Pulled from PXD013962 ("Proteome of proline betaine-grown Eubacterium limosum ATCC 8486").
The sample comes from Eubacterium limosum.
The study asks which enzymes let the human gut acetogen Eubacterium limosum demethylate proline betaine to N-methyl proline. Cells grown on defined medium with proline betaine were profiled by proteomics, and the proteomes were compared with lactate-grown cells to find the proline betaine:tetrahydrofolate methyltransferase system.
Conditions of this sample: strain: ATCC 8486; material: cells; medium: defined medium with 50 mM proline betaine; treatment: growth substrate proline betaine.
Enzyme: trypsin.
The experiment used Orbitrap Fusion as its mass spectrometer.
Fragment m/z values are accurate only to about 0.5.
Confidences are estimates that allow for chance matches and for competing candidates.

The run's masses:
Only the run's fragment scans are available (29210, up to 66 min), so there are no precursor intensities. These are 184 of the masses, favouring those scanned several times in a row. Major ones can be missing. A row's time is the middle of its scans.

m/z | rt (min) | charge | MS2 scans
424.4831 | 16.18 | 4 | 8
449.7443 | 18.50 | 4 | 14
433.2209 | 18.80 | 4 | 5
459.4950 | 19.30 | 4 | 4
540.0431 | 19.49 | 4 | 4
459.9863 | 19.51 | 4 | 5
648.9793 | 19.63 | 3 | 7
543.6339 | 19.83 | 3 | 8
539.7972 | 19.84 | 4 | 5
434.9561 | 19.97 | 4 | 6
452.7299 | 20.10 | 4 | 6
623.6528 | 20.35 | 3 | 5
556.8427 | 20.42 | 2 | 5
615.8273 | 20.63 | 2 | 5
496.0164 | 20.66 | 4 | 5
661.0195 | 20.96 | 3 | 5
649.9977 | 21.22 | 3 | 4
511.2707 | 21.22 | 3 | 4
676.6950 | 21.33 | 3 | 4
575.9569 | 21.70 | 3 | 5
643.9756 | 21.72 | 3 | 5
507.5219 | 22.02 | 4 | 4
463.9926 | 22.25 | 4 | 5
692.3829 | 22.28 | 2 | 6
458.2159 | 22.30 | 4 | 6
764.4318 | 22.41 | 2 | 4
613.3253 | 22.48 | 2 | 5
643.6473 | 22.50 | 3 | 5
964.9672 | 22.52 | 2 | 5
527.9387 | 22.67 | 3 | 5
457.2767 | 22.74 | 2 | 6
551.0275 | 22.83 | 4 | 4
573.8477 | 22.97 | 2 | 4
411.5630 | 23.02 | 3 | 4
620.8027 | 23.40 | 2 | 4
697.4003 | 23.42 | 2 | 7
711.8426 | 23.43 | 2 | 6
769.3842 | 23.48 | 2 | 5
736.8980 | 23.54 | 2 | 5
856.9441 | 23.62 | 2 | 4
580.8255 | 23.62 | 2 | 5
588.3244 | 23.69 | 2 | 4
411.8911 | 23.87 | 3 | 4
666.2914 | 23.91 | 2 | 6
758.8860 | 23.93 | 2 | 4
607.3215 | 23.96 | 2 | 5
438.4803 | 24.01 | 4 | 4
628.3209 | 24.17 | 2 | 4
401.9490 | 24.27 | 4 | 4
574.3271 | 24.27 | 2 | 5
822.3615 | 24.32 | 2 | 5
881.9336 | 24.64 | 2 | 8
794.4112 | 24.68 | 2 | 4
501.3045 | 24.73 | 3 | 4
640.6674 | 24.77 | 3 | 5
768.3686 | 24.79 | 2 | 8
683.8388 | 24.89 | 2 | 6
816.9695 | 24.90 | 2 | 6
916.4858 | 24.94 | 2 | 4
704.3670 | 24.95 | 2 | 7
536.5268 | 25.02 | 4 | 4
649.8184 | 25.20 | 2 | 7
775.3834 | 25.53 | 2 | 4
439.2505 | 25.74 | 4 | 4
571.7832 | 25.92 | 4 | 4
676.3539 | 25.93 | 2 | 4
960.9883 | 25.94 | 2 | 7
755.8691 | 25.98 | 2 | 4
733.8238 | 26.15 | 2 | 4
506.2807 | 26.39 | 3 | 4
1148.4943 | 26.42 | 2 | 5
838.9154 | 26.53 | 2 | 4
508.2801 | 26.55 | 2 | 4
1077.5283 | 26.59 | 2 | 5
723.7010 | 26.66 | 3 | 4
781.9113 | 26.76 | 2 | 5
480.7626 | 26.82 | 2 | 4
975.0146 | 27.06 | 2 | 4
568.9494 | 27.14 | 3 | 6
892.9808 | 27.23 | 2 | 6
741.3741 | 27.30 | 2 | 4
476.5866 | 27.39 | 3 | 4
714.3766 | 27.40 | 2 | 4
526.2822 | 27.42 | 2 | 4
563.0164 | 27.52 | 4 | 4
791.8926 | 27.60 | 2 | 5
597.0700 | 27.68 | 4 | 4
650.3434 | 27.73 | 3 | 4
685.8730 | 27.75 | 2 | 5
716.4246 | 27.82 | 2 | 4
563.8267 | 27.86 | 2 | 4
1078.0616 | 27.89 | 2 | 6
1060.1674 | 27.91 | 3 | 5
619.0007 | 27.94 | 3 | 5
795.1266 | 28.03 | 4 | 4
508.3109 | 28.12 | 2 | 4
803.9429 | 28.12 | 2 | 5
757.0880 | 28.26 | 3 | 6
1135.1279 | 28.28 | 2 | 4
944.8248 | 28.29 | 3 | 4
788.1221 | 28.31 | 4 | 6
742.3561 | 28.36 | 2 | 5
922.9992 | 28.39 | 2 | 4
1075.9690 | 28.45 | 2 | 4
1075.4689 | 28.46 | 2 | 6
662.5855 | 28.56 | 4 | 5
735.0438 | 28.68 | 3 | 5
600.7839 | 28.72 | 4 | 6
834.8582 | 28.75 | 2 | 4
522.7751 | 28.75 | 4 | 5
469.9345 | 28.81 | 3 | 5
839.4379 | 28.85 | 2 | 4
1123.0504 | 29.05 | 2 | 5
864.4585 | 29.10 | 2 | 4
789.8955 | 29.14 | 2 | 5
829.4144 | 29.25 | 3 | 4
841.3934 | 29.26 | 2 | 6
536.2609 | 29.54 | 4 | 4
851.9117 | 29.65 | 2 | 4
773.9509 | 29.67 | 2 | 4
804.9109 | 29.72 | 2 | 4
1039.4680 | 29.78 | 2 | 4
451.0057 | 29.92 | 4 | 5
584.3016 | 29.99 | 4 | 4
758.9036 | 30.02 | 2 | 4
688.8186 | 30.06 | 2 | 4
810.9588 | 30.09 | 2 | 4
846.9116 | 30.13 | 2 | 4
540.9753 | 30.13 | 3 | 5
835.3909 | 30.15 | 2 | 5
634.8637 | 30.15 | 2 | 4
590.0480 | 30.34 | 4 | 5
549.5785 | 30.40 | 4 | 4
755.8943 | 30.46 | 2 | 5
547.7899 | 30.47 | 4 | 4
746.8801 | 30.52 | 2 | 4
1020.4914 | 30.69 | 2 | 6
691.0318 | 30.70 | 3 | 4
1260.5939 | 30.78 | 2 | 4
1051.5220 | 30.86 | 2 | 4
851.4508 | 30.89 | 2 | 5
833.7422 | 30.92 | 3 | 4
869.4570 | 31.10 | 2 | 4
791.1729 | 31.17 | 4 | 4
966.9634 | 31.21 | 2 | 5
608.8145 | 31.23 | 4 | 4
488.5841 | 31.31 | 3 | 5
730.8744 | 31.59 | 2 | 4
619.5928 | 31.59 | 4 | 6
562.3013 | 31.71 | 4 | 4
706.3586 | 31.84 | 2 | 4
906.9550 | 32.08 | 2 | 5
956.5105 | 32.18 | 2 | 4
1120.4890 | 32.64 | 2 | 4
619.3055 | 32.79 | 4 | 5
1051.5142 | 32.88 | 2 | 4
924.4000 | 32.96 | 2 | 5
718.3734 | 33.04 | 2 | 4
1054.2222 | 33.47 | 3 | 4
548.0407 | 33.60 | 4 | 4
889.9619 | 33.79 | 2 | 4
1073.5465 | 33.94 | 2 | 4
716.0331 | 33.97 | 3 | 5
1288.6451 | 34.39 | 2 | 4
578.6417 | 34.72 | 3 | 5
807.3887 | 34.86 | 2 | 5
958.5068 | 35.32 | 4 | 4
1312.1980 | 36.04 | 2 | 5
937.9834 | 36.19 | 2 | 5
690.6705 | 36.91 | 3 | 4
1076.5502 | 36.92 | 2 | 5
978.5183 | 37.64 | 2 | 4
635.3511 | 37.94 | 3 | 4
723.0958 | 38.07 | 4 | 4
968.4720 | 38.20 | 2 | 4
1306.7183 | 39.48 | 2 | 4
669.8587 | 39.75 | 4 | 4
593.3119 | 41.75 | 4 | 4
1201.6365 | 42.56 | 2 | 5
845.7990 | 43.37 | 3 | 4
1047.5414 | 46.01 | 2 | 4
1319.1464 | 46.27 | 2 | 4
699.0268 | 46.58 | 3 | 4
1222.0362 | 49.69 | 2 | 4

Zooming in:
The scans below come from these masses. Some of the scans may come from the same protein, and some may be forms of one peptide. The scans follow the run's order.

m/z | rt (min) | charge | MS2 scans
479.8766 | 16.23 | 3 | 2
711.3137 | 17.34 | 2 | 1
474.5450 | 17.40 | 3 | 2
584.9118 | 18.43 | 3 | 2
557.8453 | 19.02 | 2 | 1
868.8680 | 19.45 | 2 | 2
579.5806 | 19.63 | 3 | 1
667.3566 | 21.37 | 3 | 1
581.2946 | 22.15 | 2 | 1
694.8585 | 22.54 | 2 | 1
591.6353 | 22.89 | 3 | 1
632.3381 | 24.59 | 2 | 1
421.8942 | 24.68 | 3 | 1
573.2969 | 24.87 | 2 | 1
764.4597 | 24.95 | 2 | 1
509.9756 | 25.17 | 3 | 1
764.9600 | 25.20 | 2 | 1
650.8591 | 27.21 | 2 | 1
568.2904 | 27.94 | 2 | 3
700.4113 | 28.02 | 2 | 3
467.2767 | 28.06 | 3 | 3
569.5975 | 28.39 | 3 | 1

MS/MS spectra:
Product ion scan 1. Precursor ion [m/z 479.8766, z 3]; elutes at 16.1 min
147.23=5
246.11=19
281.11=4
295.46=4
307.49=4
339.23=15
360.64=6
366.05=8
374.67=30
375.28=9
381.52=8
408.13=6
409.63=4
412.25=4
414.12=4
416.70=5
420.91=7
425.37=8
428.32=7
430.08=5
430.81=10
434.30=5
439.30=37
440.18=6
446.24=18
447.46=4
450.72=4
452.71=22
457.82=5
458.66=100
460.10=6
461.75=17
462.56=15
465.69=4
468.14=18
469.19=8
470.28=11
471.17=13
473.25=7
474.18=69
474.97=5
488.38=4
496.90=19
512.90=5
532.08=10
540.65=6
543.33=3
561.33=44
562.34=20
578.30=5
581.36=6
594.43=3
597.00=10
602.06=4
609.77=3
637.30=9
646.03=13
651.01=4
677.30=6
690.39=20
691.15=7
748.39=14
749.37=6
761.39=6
Explained peaks:
- 147.23: y(1) +K
- 246.11: y(2) +V
- 375.28: y(3) +E
- 446.24: y(4) +A
- 561.33: y(5) +D
- 690.39: y(6) +E
- 761.39: y(7) +A
- 581.36: y(10)++ +RED
- 646.03: y(11)++ +E
- 677.30: b(5)
- 339.23: b(5)++
- 748.39: b(6) +A
- 374.67: b(6)++
- 496.90: b(8)++ +ED
- 597.00: b(10)++ +AE
- 428.32: y(4)-H2O
- 543.33: y(5)-H2O
- 474.18: parent-H2O+++
- 749.37: b(6) isotope
Candidates: {"M[Oxidation]EREDAEDAEVK": "near certain"}

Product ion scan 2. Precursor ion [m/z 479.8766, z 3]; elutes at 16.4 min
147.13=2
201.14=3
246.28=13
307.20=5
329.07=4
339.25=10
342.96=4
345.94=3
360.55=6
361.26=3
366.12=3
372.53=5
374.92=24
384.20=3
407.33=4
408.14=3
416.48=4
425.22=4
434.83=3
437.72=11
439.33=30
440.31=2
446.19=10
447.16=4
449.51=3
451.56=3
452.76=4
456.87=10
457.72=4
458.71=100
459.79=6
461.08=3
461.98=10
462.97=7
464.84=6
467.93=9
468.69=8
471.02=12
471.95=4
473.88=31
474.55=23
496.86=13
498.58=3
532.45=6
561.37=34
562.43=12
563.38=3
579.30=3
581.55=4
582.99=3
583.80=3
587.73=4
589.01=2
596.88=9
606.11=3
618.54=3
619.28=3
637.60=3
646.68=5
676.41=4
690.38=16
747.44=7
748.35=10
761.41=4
The same precursor as scan 1 and at about the same time. Recurring here: that scan's b(8)++, b(10)++, y(1), y(2), y(4), y(5), y(6) and y(7).
Explained peaks:
- 147.13: y(1) +K
- 246.28: y(2) +V
- 446.19: y(4) +AE
- 561.37: y(5) +D
- 690.38: y(6) +E
- 761.41: y(7) +A
- 339.25: b(5)++
- 748.35: b(6) +A
- 374.92: b(6)++
- 496.86: b(8)++ +ED
- 596.88: b(10)++ +AE
- 473.88: parent-H2O+++
- 562.43: y(5) isotope
Candidates: {"M[Oxidation]EREDAEDAEVK": "near certain"}

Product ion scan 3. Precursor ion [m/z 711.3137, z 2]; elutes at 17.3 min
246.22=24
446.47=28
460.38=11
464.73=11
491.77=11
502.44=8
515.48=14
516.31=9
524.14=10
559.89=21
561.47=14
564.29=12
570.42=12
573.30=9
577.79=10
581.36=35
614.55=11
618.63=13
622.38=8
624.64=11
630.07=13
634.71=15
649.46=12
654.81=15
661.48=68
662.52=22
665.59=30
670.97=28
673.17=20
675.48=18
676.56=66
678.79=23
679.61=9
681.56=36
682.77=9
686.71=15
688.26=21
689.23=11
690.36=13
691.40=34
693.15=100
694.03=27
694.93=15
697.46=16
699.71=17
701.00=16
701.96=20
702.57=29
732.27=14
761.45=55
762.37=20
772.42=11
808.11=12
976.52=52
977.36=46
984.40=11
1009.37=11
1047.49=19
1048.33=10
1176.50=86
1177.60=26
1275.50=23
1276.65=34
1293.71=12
Against scan 1, this peptide measures about 16.00 Da lighter. The peaks in common include that scan's y(2), y(4), y(5), y(6), y(7) and y(10)++. Moved by the same mass: scan 1's b(5) to 661.48, b(6) to 732.27.
Explained peaks:
- 246.22: y(2) +VK
- 446.47: y(4) +AE
- 561.47: y(5) +D
- 690.36: y(6) +E
- 761.45: y(7) +A
- 581.36: y(10)++ +RED
- 661.48: b(5)
- 732.27: b(6) +A
- 976.52: b(8) +ED
- 1047.49: b(9) +A
- 1176.50: b(10) +E
- 1275.50: b(11) +V
- 702.57: parent-H2O++
- 662.52: b(5) isotope
- 762.37: y(7) isotope
- 1048.33: b(9) isotope
- 1177.60: b(10) isotope
Candidates: {"MEREDAEDAEVK": "near certain"}

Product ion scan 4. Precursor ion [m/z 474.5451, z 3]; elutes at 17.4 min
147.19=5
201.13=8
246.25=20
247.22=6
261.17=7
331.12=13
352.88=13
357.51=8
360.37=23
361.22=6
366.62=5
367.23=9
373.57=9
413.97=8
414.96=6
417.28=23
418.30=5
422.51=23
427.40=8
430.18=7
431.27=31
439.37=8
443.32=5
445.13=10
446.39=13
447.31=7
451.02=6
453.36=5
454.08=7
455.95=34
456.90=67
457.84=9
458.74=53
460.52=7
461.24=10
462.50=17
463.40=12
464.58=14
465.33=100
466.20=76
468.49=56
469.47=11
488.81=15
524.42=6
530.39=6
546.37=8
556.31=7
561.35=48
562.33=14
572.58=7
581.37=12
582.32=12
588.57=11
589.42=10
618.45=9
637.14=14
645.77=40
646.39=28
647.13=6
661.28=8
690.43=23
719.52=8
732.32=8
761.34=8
The same neutral mass as scan 3, at another charge and at about the same time. Shared peaks include scan 3's b(5), b(6), y(2), y(4), y(5), y(6), y(7) and y(10)++.
Explained peaks:
- 147.19: y(1) +K
- 246.25: y(2) +V
- 446.39: y(4) +AE
- 561.35: y(5) +D
- 690.43: y(6) +E
- 761.34: y(7) +A
- 581.37: y(10)++ +RED
- 645.77: y(11)++ +E
- 261.17: b(2) +ME
- 417.28: b(3) +R
- 546.37: b(4) +E
- 661.28: b(5) +D
- 331.12: b(5)++
- 732.32: b(6) +A
- 488.81: b(8)++ +ED
- 524.42: b(9)++ +A
- 431.27: b(7)++ or y(11)+++
- 418.30: b(3) isotope
- 562.33: y(5) isotope
Candidates: {"MEREDAEDAEVK": "near certain"}

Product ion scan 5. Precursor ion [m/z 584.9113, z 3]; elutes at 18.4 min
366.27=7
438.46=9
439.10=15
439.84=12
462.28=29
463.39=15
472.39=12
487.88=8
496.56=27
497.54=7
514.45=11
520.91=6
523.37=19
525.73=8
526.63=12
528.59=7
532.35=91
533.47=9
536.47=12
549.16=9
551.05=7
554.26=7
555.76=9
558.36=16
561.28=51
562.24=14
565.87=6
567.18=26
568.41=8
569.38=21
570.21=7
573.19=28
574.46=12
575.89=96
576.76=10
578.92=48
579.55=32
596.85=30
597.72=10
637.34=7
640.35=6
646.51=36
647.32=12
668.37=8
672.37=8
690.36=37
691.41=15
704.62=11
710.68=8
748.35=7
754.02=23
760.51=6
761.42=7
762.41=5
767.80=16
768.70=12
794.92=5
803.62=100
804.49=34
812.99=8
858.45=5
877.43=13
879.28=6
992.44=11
Compared with scan 1, the neutral mass is about 315.10 Da heavier. Recurring here: that scan's b(6). Shifted by that mass, divided by the ion's charge: scan 1's b(5) to 992.44 (b(8) here), b(6)++ to 532.35 (b(9)++ here), y(1) to 462.28 (y(4) here), y(2) to 561.28 (y(5) here), y(3) to 690.36 (y(6) here).
Explained peaks:
- 462.28: y(4)
- 561.28: y(5) +V
- 690.36: y(6) +E
- 761.42: y(7) +A
- 748.35: b(6)
- 877.43: b(7) +E
- 992.44: b(8) +D
- 532.35: b(9)++ +A
- 646.51: b(11)++ +EV
- 767.80: b(13)++ +KD
- 672.37: y(6)-H2O
- 858.45: y(8)-H2O
- 523.37: b(9)-H2O++
- 637.34: b(11)-H2O++
- 439.10: b(7)++ or y(8)++
- 803.62: y(14)++ or b(14)++
- 578.92: parent-H2O+++
- 691.41: y(6) isotope
Candidates: {"M[Oxidation]EREDAEDAEVKDAE": "near certain"}

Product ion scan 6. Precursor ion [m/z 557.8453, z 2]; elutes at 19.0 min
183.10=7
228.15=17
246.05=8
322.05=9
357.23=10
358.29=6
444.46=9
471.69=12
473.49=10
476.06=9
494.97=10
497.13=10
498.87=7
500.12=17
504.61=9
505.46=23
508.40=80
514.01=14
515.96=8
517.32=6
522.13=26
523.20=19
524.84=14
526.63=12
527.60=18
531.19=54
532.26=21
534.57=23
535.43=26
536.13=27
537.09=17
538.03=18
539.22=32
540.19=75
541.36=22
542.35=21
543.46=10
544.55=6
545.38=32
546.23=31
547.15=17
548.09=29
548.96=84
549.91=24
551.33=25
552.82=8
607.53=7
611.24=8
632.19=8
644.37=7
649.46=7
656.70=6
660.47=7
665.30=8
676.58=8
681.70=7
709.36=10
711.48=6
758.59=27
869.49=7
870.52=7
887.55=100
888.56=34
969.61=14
Explained peaks:
- 246.05: y(2) +VK
- 545.38: y(5) +TVV
- 644.37: y(6) +V
- 758.59: y(7) +N
- 887.55: y(8) +E
- 508.40: y(9)++ +K
- 228.15: b(2) +VK
- 357.23: b(3) +E
- 444.46: y(4) or y(8)++
- 548.96: parent-H2O++
- 888.56: y(8) isotope
Candidates: {"VKENVTVVVK": "near certain"}

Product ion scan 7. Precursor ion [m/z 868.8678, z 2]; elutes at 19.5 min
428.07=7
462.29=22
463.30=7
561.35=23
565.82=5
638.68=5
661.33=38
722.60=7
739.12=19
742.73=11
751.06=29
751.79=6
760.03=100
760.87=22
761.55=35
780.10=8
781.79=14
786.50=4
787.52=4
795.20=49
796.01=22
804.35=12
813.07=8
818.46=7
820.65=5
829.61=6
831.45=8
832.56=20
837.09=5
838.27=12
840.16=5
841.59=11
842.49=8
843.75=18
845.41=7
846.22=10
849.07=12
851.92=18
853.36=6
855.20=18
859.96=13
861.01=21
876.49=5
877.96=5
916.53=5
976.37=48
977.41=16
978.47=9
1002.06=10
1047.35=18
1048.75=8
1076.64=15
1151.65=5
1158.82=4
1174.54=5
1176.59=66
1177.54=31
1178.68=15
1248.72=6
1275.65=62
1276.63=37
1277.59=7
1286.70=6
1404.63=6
Compared with scan 5, this peptide measures about 15.99 Da lighter. The peaks in common include that scan's y(4), y(5) and y(7). Shifted by that mass, divided by the ion's charge: scan 5's b(8) to 976.37, b(13)++ to 760.03.
Explained peaks:
- 462.29: y(4)
- 561.35: y(5) +V
- 761.55: y(7) +AE
- 876.49: y(8) +D
- 1076.64: y(10) +AE
- 739.12: y(13)++ +RED
- 661.33: b(5)
- 976.37: b(8) +AED
- 1047.35: b(9) +A
- 1176.59: b(10) +E
- 1275.65: b(11) +V
- 760.03: b(13)++ +KD
- 1174.54: y(11)-NH3
- 859.96: parent-H2O++
- 463.30: y(4) isotope
- 977.41: b(8) isotope
- 1177.54: b(10) isotope
- 1276.63: b(11) isotope
Candidates: {"MEREDAEDAEVKDAE": "near certain"}

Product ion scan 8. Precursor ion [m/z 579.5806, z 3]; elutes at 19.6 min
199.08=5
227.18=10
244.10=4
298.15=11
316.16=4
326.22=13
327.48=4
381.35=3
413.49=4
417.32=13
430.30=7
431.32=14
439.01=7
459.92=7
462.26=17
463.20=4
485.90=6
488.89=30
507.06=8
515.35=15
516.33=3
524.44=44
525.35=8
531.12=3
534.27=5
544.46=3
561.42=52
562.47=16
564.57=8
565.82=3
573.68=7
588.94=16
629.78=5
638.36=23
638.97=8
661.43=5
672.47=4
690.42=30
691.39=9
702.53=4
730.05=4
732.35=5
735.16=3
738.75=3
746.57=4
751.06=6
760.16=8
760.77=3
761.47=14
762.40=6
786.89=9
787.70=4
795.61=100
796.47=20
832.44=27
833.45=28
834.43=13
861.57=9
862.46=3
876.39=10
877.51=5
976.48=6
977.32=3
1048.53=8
Same neutral mass as scan 7, in a different charge state and at about the same time. The peaks in common include scan 7's b(5), b(8), b(13)++, y(4), y(5), y(7) and y(8).
Explained peaks:
- 462.26: y(4)
- 561.42: y(5) +V
- 690.42: y(6) +E
- 761.47: y(7) +A
- 381.35: y(7)++
- 876.39: y(8) +D
- 439.01: y(8)++
- 417.32: b(3) +MER
- 661.43: b(5) +ED
- 732.35: b(6) +A
- 861.57: b(7) +E
- 431.32: b(7)++
- 976.48: b(8) +D
- 488.89: b(8)++
- 524.44: b(9)++ +A
- 588.94: b(10)++ +E
- 638.36: b(11)++ +V
- 702.53: b(12)++ +K
- 760.16: b(13)++ +D
- 795.61: b(14)++ +A
- 316.16: y(3)-H2O
- 672.47: y(6)-H2O
- 515.35: b(9)-H2O++
- 463.20: y(4) isotope
- 562.47: y(5) isotope
- 691.39: y(6) isotope
- 762.40: y(7) isotope
- 862.46: b(7) isotope
- 877.51: y(8) isotope
- 977.32: b(8) isotope
Candidates: {"MEREDAEDAEVKDAE": "near certain"}

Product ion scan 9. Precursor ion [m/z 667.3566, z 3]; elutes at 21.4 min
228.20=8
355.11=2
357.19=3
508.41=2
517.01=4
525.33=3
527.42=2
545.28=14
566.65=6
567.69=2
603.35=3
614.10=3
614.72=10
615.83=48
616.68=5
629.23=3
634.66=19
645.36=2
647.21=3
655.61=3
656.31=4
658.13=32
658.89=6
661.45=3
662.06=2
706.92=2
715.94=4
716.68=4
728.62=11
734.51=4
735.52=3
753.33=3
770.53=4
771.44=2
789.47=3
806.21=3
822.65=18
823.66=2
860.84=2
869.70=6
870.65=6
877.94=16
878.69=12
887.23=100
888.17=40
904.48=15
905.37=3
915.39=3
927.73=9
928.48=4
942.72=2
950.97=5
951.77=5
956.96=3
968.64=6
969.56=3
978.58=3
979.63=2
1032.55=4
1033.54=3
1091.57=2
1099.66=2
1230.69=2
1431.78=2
Relative to scan 6, this peptide measures about 885.37 Da heavier. Shared peaks include scan 6's b(2) and b(3). Shifted by that mass, divided by the ion's charge: that scan's y(9)++ to 950.97 (y(17)++ here).
Explained peaks:
- 545.28: y(5)
- 789.47: y(7) +DE
- 904.48: y(8) +D
- 1032.55: y(9) +K
- 517.01: y(9)++
- 1230.69: y(11) +VV
- 615.83: y(11)++
- 715.94: y(13)++ +TV
- 822.65: y(15)++ +NV
- 887.23: y(16)++ +E
- 950.97: y(17)++ +K
- 634.66: y(17)+++
- 228.20: b(2) +VK
- 357.19: b(3) +E
- 770.53: b(7)
- 869.70: b(8) +V
- 968.64: b(9) +V
- 728.62: b(13)++
- 927.73: b(17)++
- 877.94: y(16)-H2O++
- 878.69: y(16)-NH3++
- 905.37: y(8) isotope
- 969.56: b(9) isotope
- 1033.54: y(9) isotope
Candidates: {"VKENVTVVVKDDEPSVDK": "near certain"}

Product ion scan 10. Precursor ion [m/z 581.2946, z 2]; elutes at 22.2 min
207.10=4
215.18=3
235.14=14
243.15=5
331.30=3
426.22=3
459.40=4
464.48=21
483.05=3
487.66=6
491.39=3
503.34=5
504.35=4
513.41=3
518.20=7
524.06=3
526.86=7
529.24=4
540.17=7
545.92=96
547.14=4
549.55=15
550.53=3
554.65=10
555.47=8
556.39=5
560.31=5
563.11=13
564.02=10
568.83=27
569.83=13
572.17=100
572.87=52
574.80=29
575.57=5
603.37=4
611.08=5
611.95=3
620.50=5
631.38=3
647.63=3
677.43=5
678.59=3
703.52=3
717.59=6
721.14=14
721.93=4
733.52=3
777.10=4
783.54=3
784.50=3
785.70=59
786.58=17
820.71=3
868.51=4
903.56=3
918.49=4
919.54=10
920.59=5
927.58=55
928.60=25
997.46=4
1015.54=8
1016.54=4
Explained peaks:
- 331.30: y(3) +AIK
- 459.40: y(4) +Q
- 927.58: y(8)
- 464.48: y(8)++
- 235.14: b(2) +M[Oxidation]S
- 1015.54: b(9)
- 207.10: a(2)
- 572.17: parent-H2O++
- 928.60: y(8) isotope
- 1016.54: b(9) isotope
Candidates: {"M[Oxidation]SPEELQAIK": "near certain"}

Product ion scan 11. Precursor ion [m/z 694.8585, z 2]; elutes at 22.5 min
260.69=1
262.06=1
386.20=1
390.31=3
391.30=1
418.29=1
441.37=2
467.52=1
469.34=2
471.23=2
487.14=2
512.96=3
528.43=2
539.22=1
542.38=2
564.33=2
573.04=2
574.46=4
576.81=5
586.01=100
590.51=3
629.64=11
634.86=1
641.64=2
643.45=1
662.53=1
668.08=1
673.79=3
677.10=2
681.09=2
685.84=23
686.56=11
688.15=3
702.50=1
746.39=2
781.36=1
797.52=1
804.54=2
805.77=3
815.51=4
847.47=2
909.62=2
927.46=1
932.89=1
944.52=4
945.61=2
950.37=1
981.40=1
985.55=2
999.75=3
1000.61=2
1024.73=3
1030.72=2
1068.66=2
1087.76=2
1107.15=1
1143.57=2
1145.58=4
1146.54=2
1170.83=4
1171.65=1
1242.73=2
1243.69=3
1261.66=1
Explained peaks:
- 390.31: y(3) +KDK
- 944.52: y(8)
- 1170.83: y(10) +PE
- 586.01: y(10)++
- 629.64: y(11)++ +S
- 999.75: b(9)
- 528.43: y(9)-H2O++
- 685.84: parent-H2O++
- 945.61: y(8) isotope
- 1000.61: b(9) isotope
- 1171.65: y(10) isotope
Candidates: {"MSPEELQAIKDK": "near certain"}

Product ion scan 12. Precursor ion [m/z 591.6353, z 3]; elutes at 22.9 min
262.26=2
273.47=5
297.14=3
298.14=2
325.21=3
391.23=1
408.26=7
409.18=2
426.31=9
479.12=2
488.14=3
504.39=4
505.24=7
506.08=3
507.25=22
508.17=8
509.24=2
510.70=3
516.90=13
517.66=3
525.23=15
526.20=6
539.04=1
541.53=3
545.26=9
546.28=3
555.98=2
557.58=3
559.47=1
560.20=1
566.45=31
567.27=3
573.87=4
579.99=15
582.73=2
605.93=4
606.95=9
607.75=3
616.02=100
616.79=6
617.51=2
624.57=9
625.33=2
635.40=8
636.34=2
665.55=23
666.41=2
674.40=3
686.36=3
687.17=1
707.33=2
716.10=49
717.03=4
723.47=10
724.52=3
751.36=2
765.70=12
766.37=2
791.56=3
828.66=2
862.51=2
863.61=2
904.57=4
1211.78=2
Relative to scan 9, this peptide measures about 227.16 Da lighter. Shared peaks include scan 9's y(5), y(8), y(9)++, y(11)++ and y(13)++.
Explained peaks:
- 262.26: y(2) +DK
- 545.26: y(5) +PSV
- 674.40: y(6) +E
- 904.57: y(8) +DD
- 516.90: y(9)++ +K
- 566.45: y(10)++ +V
- 616.02: y(11)++ +V
- 665.55: y(12)++ +V
- 716.10: y(13)++ +T
- 765.70: y(14)++ +V
- 606.95: y(11)-H2O++
- 325.21: b(3)-H2O
- 525.23: b(5)-H2O
- 723.47: b(7)-H2O
- 426.31: b(8)-H2O++ or b(4)-H2O
- 546.28: y(5) isotope
- 724.52: b(7)-H2O isotope
Candidates: {"ENVTVVVKDDEPSVDK": "near certain"}

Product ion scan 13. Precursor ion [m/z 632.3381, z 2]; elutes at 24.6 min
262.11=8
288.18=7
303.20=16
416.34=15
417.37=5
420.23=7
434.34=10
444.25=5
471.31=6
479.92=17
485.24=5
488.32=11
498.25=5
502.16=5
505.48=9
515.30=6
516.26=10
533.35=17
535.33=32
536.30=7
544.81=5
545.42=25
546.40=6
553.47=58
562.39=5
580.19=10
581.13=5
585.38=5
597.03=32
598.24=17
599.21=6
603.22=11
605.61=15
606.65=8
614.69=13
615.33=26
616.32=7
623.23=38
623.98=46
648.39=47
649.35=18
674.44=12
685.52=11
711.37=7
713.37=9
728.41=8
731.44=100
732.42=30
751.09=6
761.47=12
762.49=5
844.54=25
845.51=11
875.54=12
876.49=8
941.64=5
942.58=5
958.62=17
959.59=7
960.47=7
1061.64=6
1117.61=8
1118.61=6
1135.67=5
Explained peaks:
- 303.20: y(2) +RK
- 416.34: y(3) +L
- 545.42: y(4) +E
- 674.44: y(5) +E
- 731.44: y(6) +G
- 844.54: y(7) +L
- 958.62: y(8) +N
- 479.92: y(8)++
- 553.47: y(9)++ +F
- 597.03: y(10)++ +S
- 420.23: b(4)
- 533.35: b(5) +L
- 1117.61: b(10)
- 713.37: y(6)-H2O
- 941.64: y(8)-NH3
- 288.18: b(3)-H2O
- 515.30: b(5)-H2O
- 516.26: b(5)-NH3
- 562.39: a(6)
- 623.23: parent-H2O++
- 417.37: y(3) isotope
- 546.40: y(4) isotope
- 732.42: y(6) isotope
- 845.51: y(7) isotope
- 959.59: y(8) isotope
- 1118.61: b(10) isotope
Candidates: {"ASFNLGEELRK": "near certain"}

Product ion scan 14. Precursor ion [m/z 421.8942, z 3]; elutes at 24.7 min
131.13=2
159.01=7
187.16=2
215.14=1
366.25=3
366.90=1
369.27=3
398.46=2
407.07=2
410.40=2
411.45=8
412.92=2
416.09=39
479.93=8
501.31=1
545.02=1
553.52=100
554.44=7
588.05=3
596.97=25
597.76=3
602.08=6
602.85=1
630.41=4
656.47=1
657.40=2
Same neutral mass as scan 13, in a different charge state and at about the same time. Shared peaks include that scan's y(3), y(8)++, y(9)++ and y(10)++.
Explained peaks:
- 416.09: y(3) +LRK
- 366.25: y(6)++ +GEE
- 479.93: y(8)++ +NL
- 553.52: y(9)++ +F
- 369.27: y(9)+++
- 596.97: y(10)++ +S
- 159.01: b(2) +AS
Candidates: {"ASFNLGEELRK": "near certain"}

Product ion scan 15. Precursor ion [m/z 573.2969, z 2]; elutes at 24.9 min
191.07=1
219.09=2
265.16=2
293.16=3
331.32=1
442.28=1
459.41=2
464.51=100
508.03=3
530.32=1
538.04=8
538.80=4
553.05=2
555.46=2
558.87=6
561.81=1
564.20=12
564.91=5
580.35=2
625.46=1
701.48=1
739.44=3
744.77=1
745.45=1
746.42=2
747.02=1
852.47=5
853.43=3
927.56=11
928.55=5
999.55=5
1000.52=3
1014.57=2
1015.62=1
Against scan 10, the neutral mass is about 16.00 Da lighter. Shared peaks include that scan's y(3), y(8) and y(8)++. Shifted by that mass: that scan's b(2) to 219.09, b(9) to 999.55.
Explained peaks:
- 331.32: y(3) +AIK
- 927.56: y(8)
- 464.51: y(8)++
- 508.03: y(9)++ +S
- 219.09: b(2) +MS
- 999.55: b(9)
- 564.20: parent-H2O++
- 928.55: y(8) isotope
- 1000.52: b(9) isotope
Candidates: {"MSPEELQAIK": "near certain"}

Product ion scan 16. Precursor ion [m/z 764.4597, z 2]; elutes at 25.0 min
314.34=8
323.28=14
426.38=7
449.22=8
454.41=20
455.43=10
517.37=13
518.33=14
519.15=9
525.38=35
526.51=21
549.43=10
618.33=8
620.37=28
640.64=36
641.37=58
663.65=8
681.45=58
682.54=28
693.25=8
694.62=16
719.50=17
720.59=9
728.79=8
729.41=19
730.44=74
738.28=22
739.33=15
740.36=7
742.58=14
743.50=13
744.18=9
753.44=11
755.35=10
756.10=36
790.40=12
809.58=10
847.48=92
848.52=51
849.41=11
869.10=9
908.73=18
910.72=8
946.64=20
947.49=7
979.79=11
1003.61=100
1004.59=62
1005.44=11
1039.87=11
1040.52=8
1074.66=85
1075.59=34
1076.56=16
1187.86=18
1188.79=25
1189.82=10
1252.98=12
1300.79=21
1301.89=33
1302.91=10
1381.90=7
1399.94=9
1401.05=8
Explained peaks:
- 549.43: y(5)
- 620.37: y(6) +A
- 719.50: y(7) +V
- 790.40: y(8) +A
- 847.48: y(9) +G
- 946.64: y(10) +V
- 1003.61: y(11) +G
- 1074.66: y(12) +A
- 1187.86: y(13) +L
- 1300.79: y(14) +L
- 1399.94: y(15) +V
- 454.41: b(4)
- 525.38: b(5) +A
- 681.45: b(7) +GV
- 809.58: b(9) +GA
- 908.73: b(10) +V
- 979.79: b(11) +A
- 323.28: b(3)-H2O
- 426.38: a(4)
- 682.54: b(7) isotope
- 720.59: y(7) isotope
- 848.52: y(9) isotope
- 947.49: y(10) isotope
- 1004.59: y(11) isotope
- 1075.59: y(12) isotope
- 1401.05: y(15) isotope
Candidates: {"KVLLAGVGAVATTAEK": "near certain"}

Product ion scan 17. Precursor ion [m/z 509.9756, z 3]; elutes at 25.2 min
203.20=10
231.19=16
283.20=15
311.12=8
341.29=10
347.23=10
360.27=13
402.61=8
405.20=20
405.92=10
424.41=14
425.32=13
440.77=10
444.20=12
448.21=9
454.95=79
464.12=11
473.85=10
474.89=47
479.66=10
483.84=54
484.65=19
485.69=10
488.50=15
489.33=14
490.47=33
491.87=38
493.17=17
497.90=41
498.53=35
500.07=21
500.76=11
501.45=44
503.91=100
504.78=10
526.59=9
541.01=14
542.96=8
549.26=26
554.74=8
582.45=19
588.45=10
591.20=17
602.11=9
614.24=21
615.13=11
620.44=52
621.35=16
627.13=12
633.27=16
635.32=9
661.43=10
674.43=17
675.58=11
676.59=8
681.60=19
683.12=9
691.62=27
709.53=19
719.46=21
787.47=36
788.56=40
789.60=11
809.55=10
The same neutral mass as scan 16, in a different charge state and at about the same time. The peaks in common include that scan's b(7), b(9), y(5), y(6) and y(7).
Explained peaks:
- 347.23: y(3) +AEK
- 448.21: y(4) +T
- 549.26: y(5) +T
- 620.44: y(6) +A
- 311.12: y(6)++
- 719.46: y(7) +V
- 424.41: y(9)++ +GA
- 473.85: y(10)++ +V
- 341.29: b(3) +KVL
- 582.45: b(6) +LAG
- 681.60: b(7) +V
- 809.55: b(9) +GA
- 454.95: b(10)++ +V
- 490.47: b(11)++ +A
- 541.01: b(12)++ +T
- 627.13: b(14)++ +TA
- 691.62: b(15)++ or y(15)-H2O++
- 621.35: y(6) isotope
Candidates: {"KVLLAGVGAVATTAEK": "near certain"}

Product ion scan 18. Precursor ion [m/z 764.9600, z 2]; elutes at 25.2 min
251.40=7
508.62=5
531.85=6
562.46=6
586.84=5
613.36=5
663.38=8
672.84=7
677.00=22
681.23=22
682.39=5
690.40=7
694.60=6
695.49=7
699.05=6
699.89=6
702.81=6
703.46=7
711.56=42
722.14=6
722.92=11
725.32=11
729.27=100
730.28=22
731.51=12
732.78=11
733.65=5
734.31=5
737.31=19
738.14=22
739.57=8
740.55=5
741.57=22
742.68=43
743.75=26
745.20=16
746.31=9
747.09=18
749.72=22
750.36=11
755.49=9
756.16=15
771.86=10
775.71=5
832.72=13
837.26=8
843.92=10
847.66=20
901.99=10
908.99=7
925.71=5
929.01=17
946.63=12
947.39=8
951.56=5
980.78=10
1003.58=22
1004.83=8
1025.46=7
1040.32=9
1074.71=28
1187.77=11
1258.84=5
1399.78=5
Explained peaks:
- 847.66: y(9)
- 946.63: y(10) +V
- 1003.58: y(11) +G
- 1074.71: y(12) +A
- 1187.77: y(13) +L
- 1399.78: y(15) +VL
- 508.62: b(5)-NH3
- 663.38: b(7)-H2O
- 755.49: parent-H2O++
Candidates: {"KVLLAGVGAVATTAEK via the M+1 peak": "near certain"}

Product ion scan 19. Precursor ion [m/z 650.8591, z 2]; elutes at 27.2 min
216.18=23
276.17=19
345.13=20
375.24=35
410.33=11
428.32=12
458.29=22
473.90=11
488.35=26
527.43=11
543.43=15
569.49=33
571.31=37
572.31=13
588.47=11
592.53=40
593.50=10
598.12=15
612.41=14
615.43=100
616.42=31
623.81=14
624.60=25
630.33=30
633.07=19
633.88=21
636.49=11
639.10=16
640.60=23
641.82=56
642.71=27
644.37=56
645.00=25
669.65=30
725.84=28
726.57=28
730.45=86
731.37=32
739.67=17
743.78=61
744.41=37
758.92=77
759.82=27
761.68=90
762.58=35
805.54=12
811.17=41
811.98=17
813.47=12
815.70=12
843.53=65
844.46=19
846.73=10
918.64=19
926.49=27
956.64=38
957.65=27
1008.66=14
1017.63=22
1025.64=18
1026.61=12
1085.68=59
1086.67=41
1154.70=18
Explained peaks:
- 276.17: y(2) +EK
- 375.24: y(3) +V
- 488.35: y(4) +L
- 616.42: y(5) +Q
- 730.45: y(6) +N
- 843.53: y(7) +I
- 956.64: y(8) +L
- 1085.68: y(9) +E
- 216.18: b(2) +SQ
- 345.13: b(3) +E
- 458.29: b(4) +L
- 571.31: b(5) +I
- 813.47: b(7) +NQ
- 926.49: b(8) +L
- 1025.64: b(9) +V
- 1154.70: b(10) +E
- 1008.66: b(9)-NH3
- 543.43: y(9)++ or a(5)
- 641.82: parent-H2O++
- 572.31: b(5) isotope
- 731.37: y(6) isotope
- 844.46: y(7) isotope
- 957.65: y(8) isotope
- 1026.61: b(9) isotope
- 1086.67: y(9) isotope
Candidates: {"SQELINQLVEK": "near certain"}

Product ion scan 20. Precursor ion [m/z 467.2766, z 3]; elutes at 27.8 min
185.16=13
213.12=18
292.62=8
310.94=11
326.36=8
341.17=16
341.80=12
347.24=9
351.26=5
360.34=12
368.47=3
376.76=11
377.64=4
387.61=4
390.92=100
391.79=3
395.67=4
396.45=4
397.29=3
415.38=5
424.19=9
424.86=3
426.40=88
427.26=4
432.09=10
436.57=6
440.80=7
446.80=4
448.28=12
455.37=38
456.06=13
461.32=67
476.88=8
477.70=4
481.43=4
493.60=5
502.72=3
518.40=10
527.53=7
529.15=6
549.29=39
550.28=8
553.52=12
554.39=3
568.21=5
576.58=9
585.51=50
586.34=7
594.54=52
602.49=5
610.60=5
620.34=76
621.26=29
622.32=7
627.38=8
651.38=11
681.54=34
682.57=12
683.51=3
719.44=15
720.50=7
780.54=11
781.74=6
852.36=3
Against scan 16, the neutral mass is about 128.10 Da lighter. Recurring here: scan 16's y(5), y(6) and y(7). Moved by the same mass: scan 16's b(4) to 326.36 (b(3) here), b(7) to 553.52 (b(6) here), b(9) to 681.54 (b(8) here), b(10) to 780.54 (b(9) here).
Explained peaks:
- 347.24: y(3) +AEK
- 448.28: y(4) +T
- 549.29: y(5) +T
- 620.34: y(6) +A
- 310.94: y(6)++
- 719.44: y(7) +V
- 360.34: y(7)++
- 395.67: y(8)++ +A
- 424.19: y(9)++ +G
- 594.54: y(13)++
- 651.38: y(14)++ +L
- 213.12: b(2) +VL
- 326.36: b(3) +L
- 553.52: b(6) +AGV
- 681.54: b(8) +GA
- 341.17: b(8)++
- 780.54: b(9) +V
- 390.92: b(9)++
- 426.40: b(10)++ +A
- 476.88: b(11)++ +T
- 527.53: b(12)++ +T
- 627.38: b(14)++ +AE
- 585.51: y(13)-H2O++
- 518.40: b(12)-H2O++
- 185.16: a(2)
- 461.32: parent-H2O+++
- 550.28: y(5) isotope
- 554.39: b(6) isotope
- 621.26: y(6) isotope
- 682.57: b(8) isotope
- 720.50: y(7) isotope
Candidates: {"VLLAGVGAVATTAEK": "near certain"}

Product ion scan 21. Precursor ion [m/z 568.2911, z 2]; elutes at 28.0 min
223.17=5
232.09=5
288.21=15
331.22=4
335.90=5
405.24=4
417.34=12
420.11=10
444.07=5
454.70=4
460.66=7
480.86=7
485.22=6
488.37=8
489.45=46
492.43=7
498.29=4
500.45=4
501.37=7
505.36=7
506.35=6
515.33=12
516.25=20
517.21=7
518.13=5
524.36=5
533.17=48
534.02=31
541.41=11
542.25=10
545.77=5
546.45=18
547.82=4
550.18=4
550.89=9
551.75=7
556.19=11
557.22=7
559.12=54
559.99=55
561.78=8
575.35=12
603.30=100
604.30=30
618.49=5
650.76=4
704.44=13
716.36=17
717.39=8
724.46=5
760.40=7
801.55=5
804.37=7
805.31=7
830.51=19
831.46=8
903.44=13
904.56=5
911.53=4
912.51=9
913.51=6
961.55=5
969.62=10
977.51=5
Relative to scan 13, the neutral mass is about 128.09 Da lighter. The peaks in common include scan 13's b(4). Shifted by that mass: that scan's y(3) to 288.21 (y(2) here), y(4) to 417.34 (y(3) here), y(5) to 546.45 (y(4) here), y(6) to 603.30 (y(5) here), y(7) to 716.36 (y(6) here).
Explained peaks:
- 288.21: y(2) +LR
- 417.34: y(3) +E
- 546.45: y(4) +E
- 603.30: y(5) +G
- 716.36: y(6) +L
- 830.51: y(7) +N
- 977.51: y(8) +F
- 489.45: y(8)++
- 420.11: b(4)
- 961.55: b(9)
- 515.33: b(5)-H2O
- 516.25: b(5)-NH3
- 533.17: b(5) or y(9)++
- 559.12: parent-H2O++
- 517.21: b(5)-NH3 isotope
- 604.30: y(5) isotope
- 717.39: y(6) isotope
Candidates: {"ASFNLGEELR": "near certain"}

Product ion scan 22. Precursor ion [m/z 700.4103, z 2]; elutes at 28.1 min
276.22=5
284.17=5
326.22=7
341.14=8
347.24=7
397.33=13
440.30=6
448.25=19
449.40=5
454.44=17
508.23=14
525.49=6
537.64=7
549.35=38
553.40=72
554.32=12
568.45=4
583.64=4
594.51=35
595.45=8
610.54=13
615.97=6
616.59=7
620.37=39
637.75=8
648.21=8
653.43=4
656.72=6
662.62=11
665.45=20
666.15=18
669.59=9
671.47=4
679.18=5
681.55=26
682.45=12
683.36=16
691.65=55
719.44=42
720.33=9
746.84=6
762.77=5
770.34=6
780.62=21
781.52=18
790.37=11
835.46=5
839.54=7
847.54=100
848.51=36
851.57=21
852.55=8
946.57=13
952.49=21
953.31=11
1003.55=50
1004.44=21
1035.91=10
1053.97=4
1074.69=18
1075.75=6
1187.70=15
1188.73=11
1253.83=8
Same neutral mass as scan 20, in a different charge state and at about the same time. Shared peaks include that scan's b(8), b(9), y(3), y(4), y(5), y(6), y(7) and y(13)++.
Explained peaks:
- 276.22: y(2) +EK
- 347.24: y(3) +A
- 448.25: y(4) +T
- 549.35: y(5) +T
- 620.37: y(6) +A
- 719.44: y(7) +V
- 790.37: y(8) +A
- 847.54: y(9) +G
- 946.57: y(10) +V
- 1003.55: y(11) +G
- 1074.69: y(12) +A
- 1187.70: y(13) +L
- 594.51: y(13)++
- 326.22: b(3) +VLL
- 397.33: b(4) +A
- 454.44: b(5) +G
- 553.40: b(6) +V
- 610.54: b(7) +G
- 681.55: b(8) +A
- 780.62: b(9) +V
- 851.57: b(10) +A
- 952.49: b(11) +T
- 1253.83: b(14) +TAE
- 525.49: a(6)
- 653.43: a(8)
- 691.65: parent-H2O++
- 449.40: y(4) isotope
- 554.32: b(6) isotope
- 682.45: b(8) isotope
- 720.33: y(7) isotope
- 848.51: y(9) isotope
- 852.55: b(10) isotope
- 953.31: b(11) isotope
- 1004.44: y(11) isotope
- 1075.75: y(12) isotope
- 1188.73: y(13) isotope
Candidates: {"VLLAGVGAVATTAEK": "near certain"}

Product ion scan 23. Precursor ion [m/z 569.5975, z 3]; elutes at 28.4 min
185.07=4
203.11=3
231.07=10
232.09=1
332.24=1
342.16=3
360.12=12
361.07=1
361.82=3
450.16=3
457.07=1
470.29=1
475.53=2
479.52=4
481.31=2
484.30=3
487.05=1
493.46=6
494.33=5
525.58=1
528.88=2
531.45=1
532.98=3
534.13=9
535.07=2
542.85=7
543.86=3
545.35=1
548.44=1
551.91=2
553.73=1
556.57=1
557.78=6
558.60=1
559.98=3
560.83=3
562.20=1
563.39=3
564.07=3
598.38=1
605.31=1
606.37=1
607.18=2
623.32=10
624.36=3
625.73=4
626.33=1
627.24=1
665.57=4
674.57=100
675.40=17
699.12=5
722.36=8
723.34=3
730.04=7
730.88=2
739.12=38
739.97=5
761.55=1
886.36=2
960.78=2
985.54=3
Explained peaks:
- 623.32: y(5)
- 722.36: y(6) +V
- 361.82: y(6)++
- 532.98: y(9)++ +DKV
- 674.57: y(12)++ +PSV
- 739.12: y(13)++ +E
- 231.07: b(2) +DD
- 360.12: b(3) +E
- 886.36: b(8)
- 985.54: b(9) +V
- 493.46: b(9)++
- 542.85: b(10)++ +V
- 342.16: b(3)-H2O
- 203.11: a(2)
- 534.13: b(10)-H2O++ or b(10)-NH3++
- 361.07: b(3) isotope
- 624.36: y(5) isotope
Candidates: {"DDEPSVDKVVETMDK": "near certain"}

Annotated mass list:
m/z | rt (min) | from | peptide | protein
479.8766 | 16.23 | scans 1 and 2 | M[Oxidation]EREDAEDAEVK | Phasin family protein (A0AAC9QRB7)
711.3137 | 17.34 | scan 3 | MEREDAEDAEVK | Phasin family protein (A0AAC9QRB7)
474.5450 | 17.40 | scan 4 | MEREDAEDAEVK | Phasin family protein (A0AAC9QRB7)
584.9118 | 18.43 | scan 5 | M[Oxidation]EREDAEDAEVKDAE | Phasin family protein (A0AAC9QRB7)
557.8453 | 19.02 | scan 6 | VKENVTVVVK | Phasin family protein (A0AAC9QRB7)
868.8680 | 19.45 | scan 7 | MEREDAEDAEVKDAE | Phasin family protein (A0AAC9QRB7)
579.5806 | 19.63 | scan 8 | MEREDAEDAEVKDAE | Phasin family protein (A0AAC9QRB7)
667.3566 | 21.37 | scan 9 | VKENVTVVVKDDEPSVDK | Phasin family protein (A0AAC9QRB7)
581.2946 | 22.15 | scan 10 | M[Oxidation]SPEELQAIK | Phasin family protein (A0AAC9QRB7)
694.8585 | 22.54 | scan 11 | MSPEELQAIKDK | Phasin family protein (A0AAC9QRB7)
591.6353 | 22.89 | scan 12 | ENVTVVVKDDEPSVDK | Phasin family protein (A0AAC9QRB7)
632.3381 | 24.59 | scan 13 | ASFNLGEELRK | Phasin family protein (A0AAC9QRB7)
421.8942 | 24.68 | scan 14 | ASFNLGEELRK | Phasin family protein (A0AAC9QRB7)
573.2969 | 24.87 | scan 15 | MSPEELQAIK | Phasin family protein (A0AAC9QRB7)
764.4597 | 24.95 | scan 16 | KVLLAGVGAVATTAEK | Phasin family protein (A0AAC9QRB7)
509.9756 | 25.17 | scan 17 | KVLLAGVGAVATTAEK | Phasin family protein (A0AAC9QRB7)
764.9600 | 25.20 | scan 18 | KVLLAGVGAVATTAEK via the M+1 peak | Phasin family protein (A0AAC9QRB7)
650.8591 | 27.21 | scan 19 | SQELINQLVEK | Phasin family protein (A0AAC9QRB7)
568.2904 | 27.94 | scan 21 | ASFNLGEELR | Phasin family protein (A0AAC9QRB7)
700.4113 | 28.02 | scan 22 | VLLAGVGAVATTAEK | Phasin family protein (A0AAC9QRB7)
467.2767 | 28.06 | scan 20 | VLLAGVGAVATTAEK | Phasin family protein (A0AAC9QRB7)
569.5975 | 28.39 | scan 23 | DDEPSVDKVVETMDK | Phasin family protein (A0AAC9QRB7)

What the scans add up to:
- Scans 1, 2, 3, 4, 5, 6, 7, 8, 9, 10, 11, 12, 13, 14, 15, 16, 17, 18, 19, 20, 21, 22 and 23: 13 peptides of Phasin family protein (B2M23_01605, A0AAC9QRB7). These scans cover residues 2-38, 61-97 and 101-115 of its 115 residues.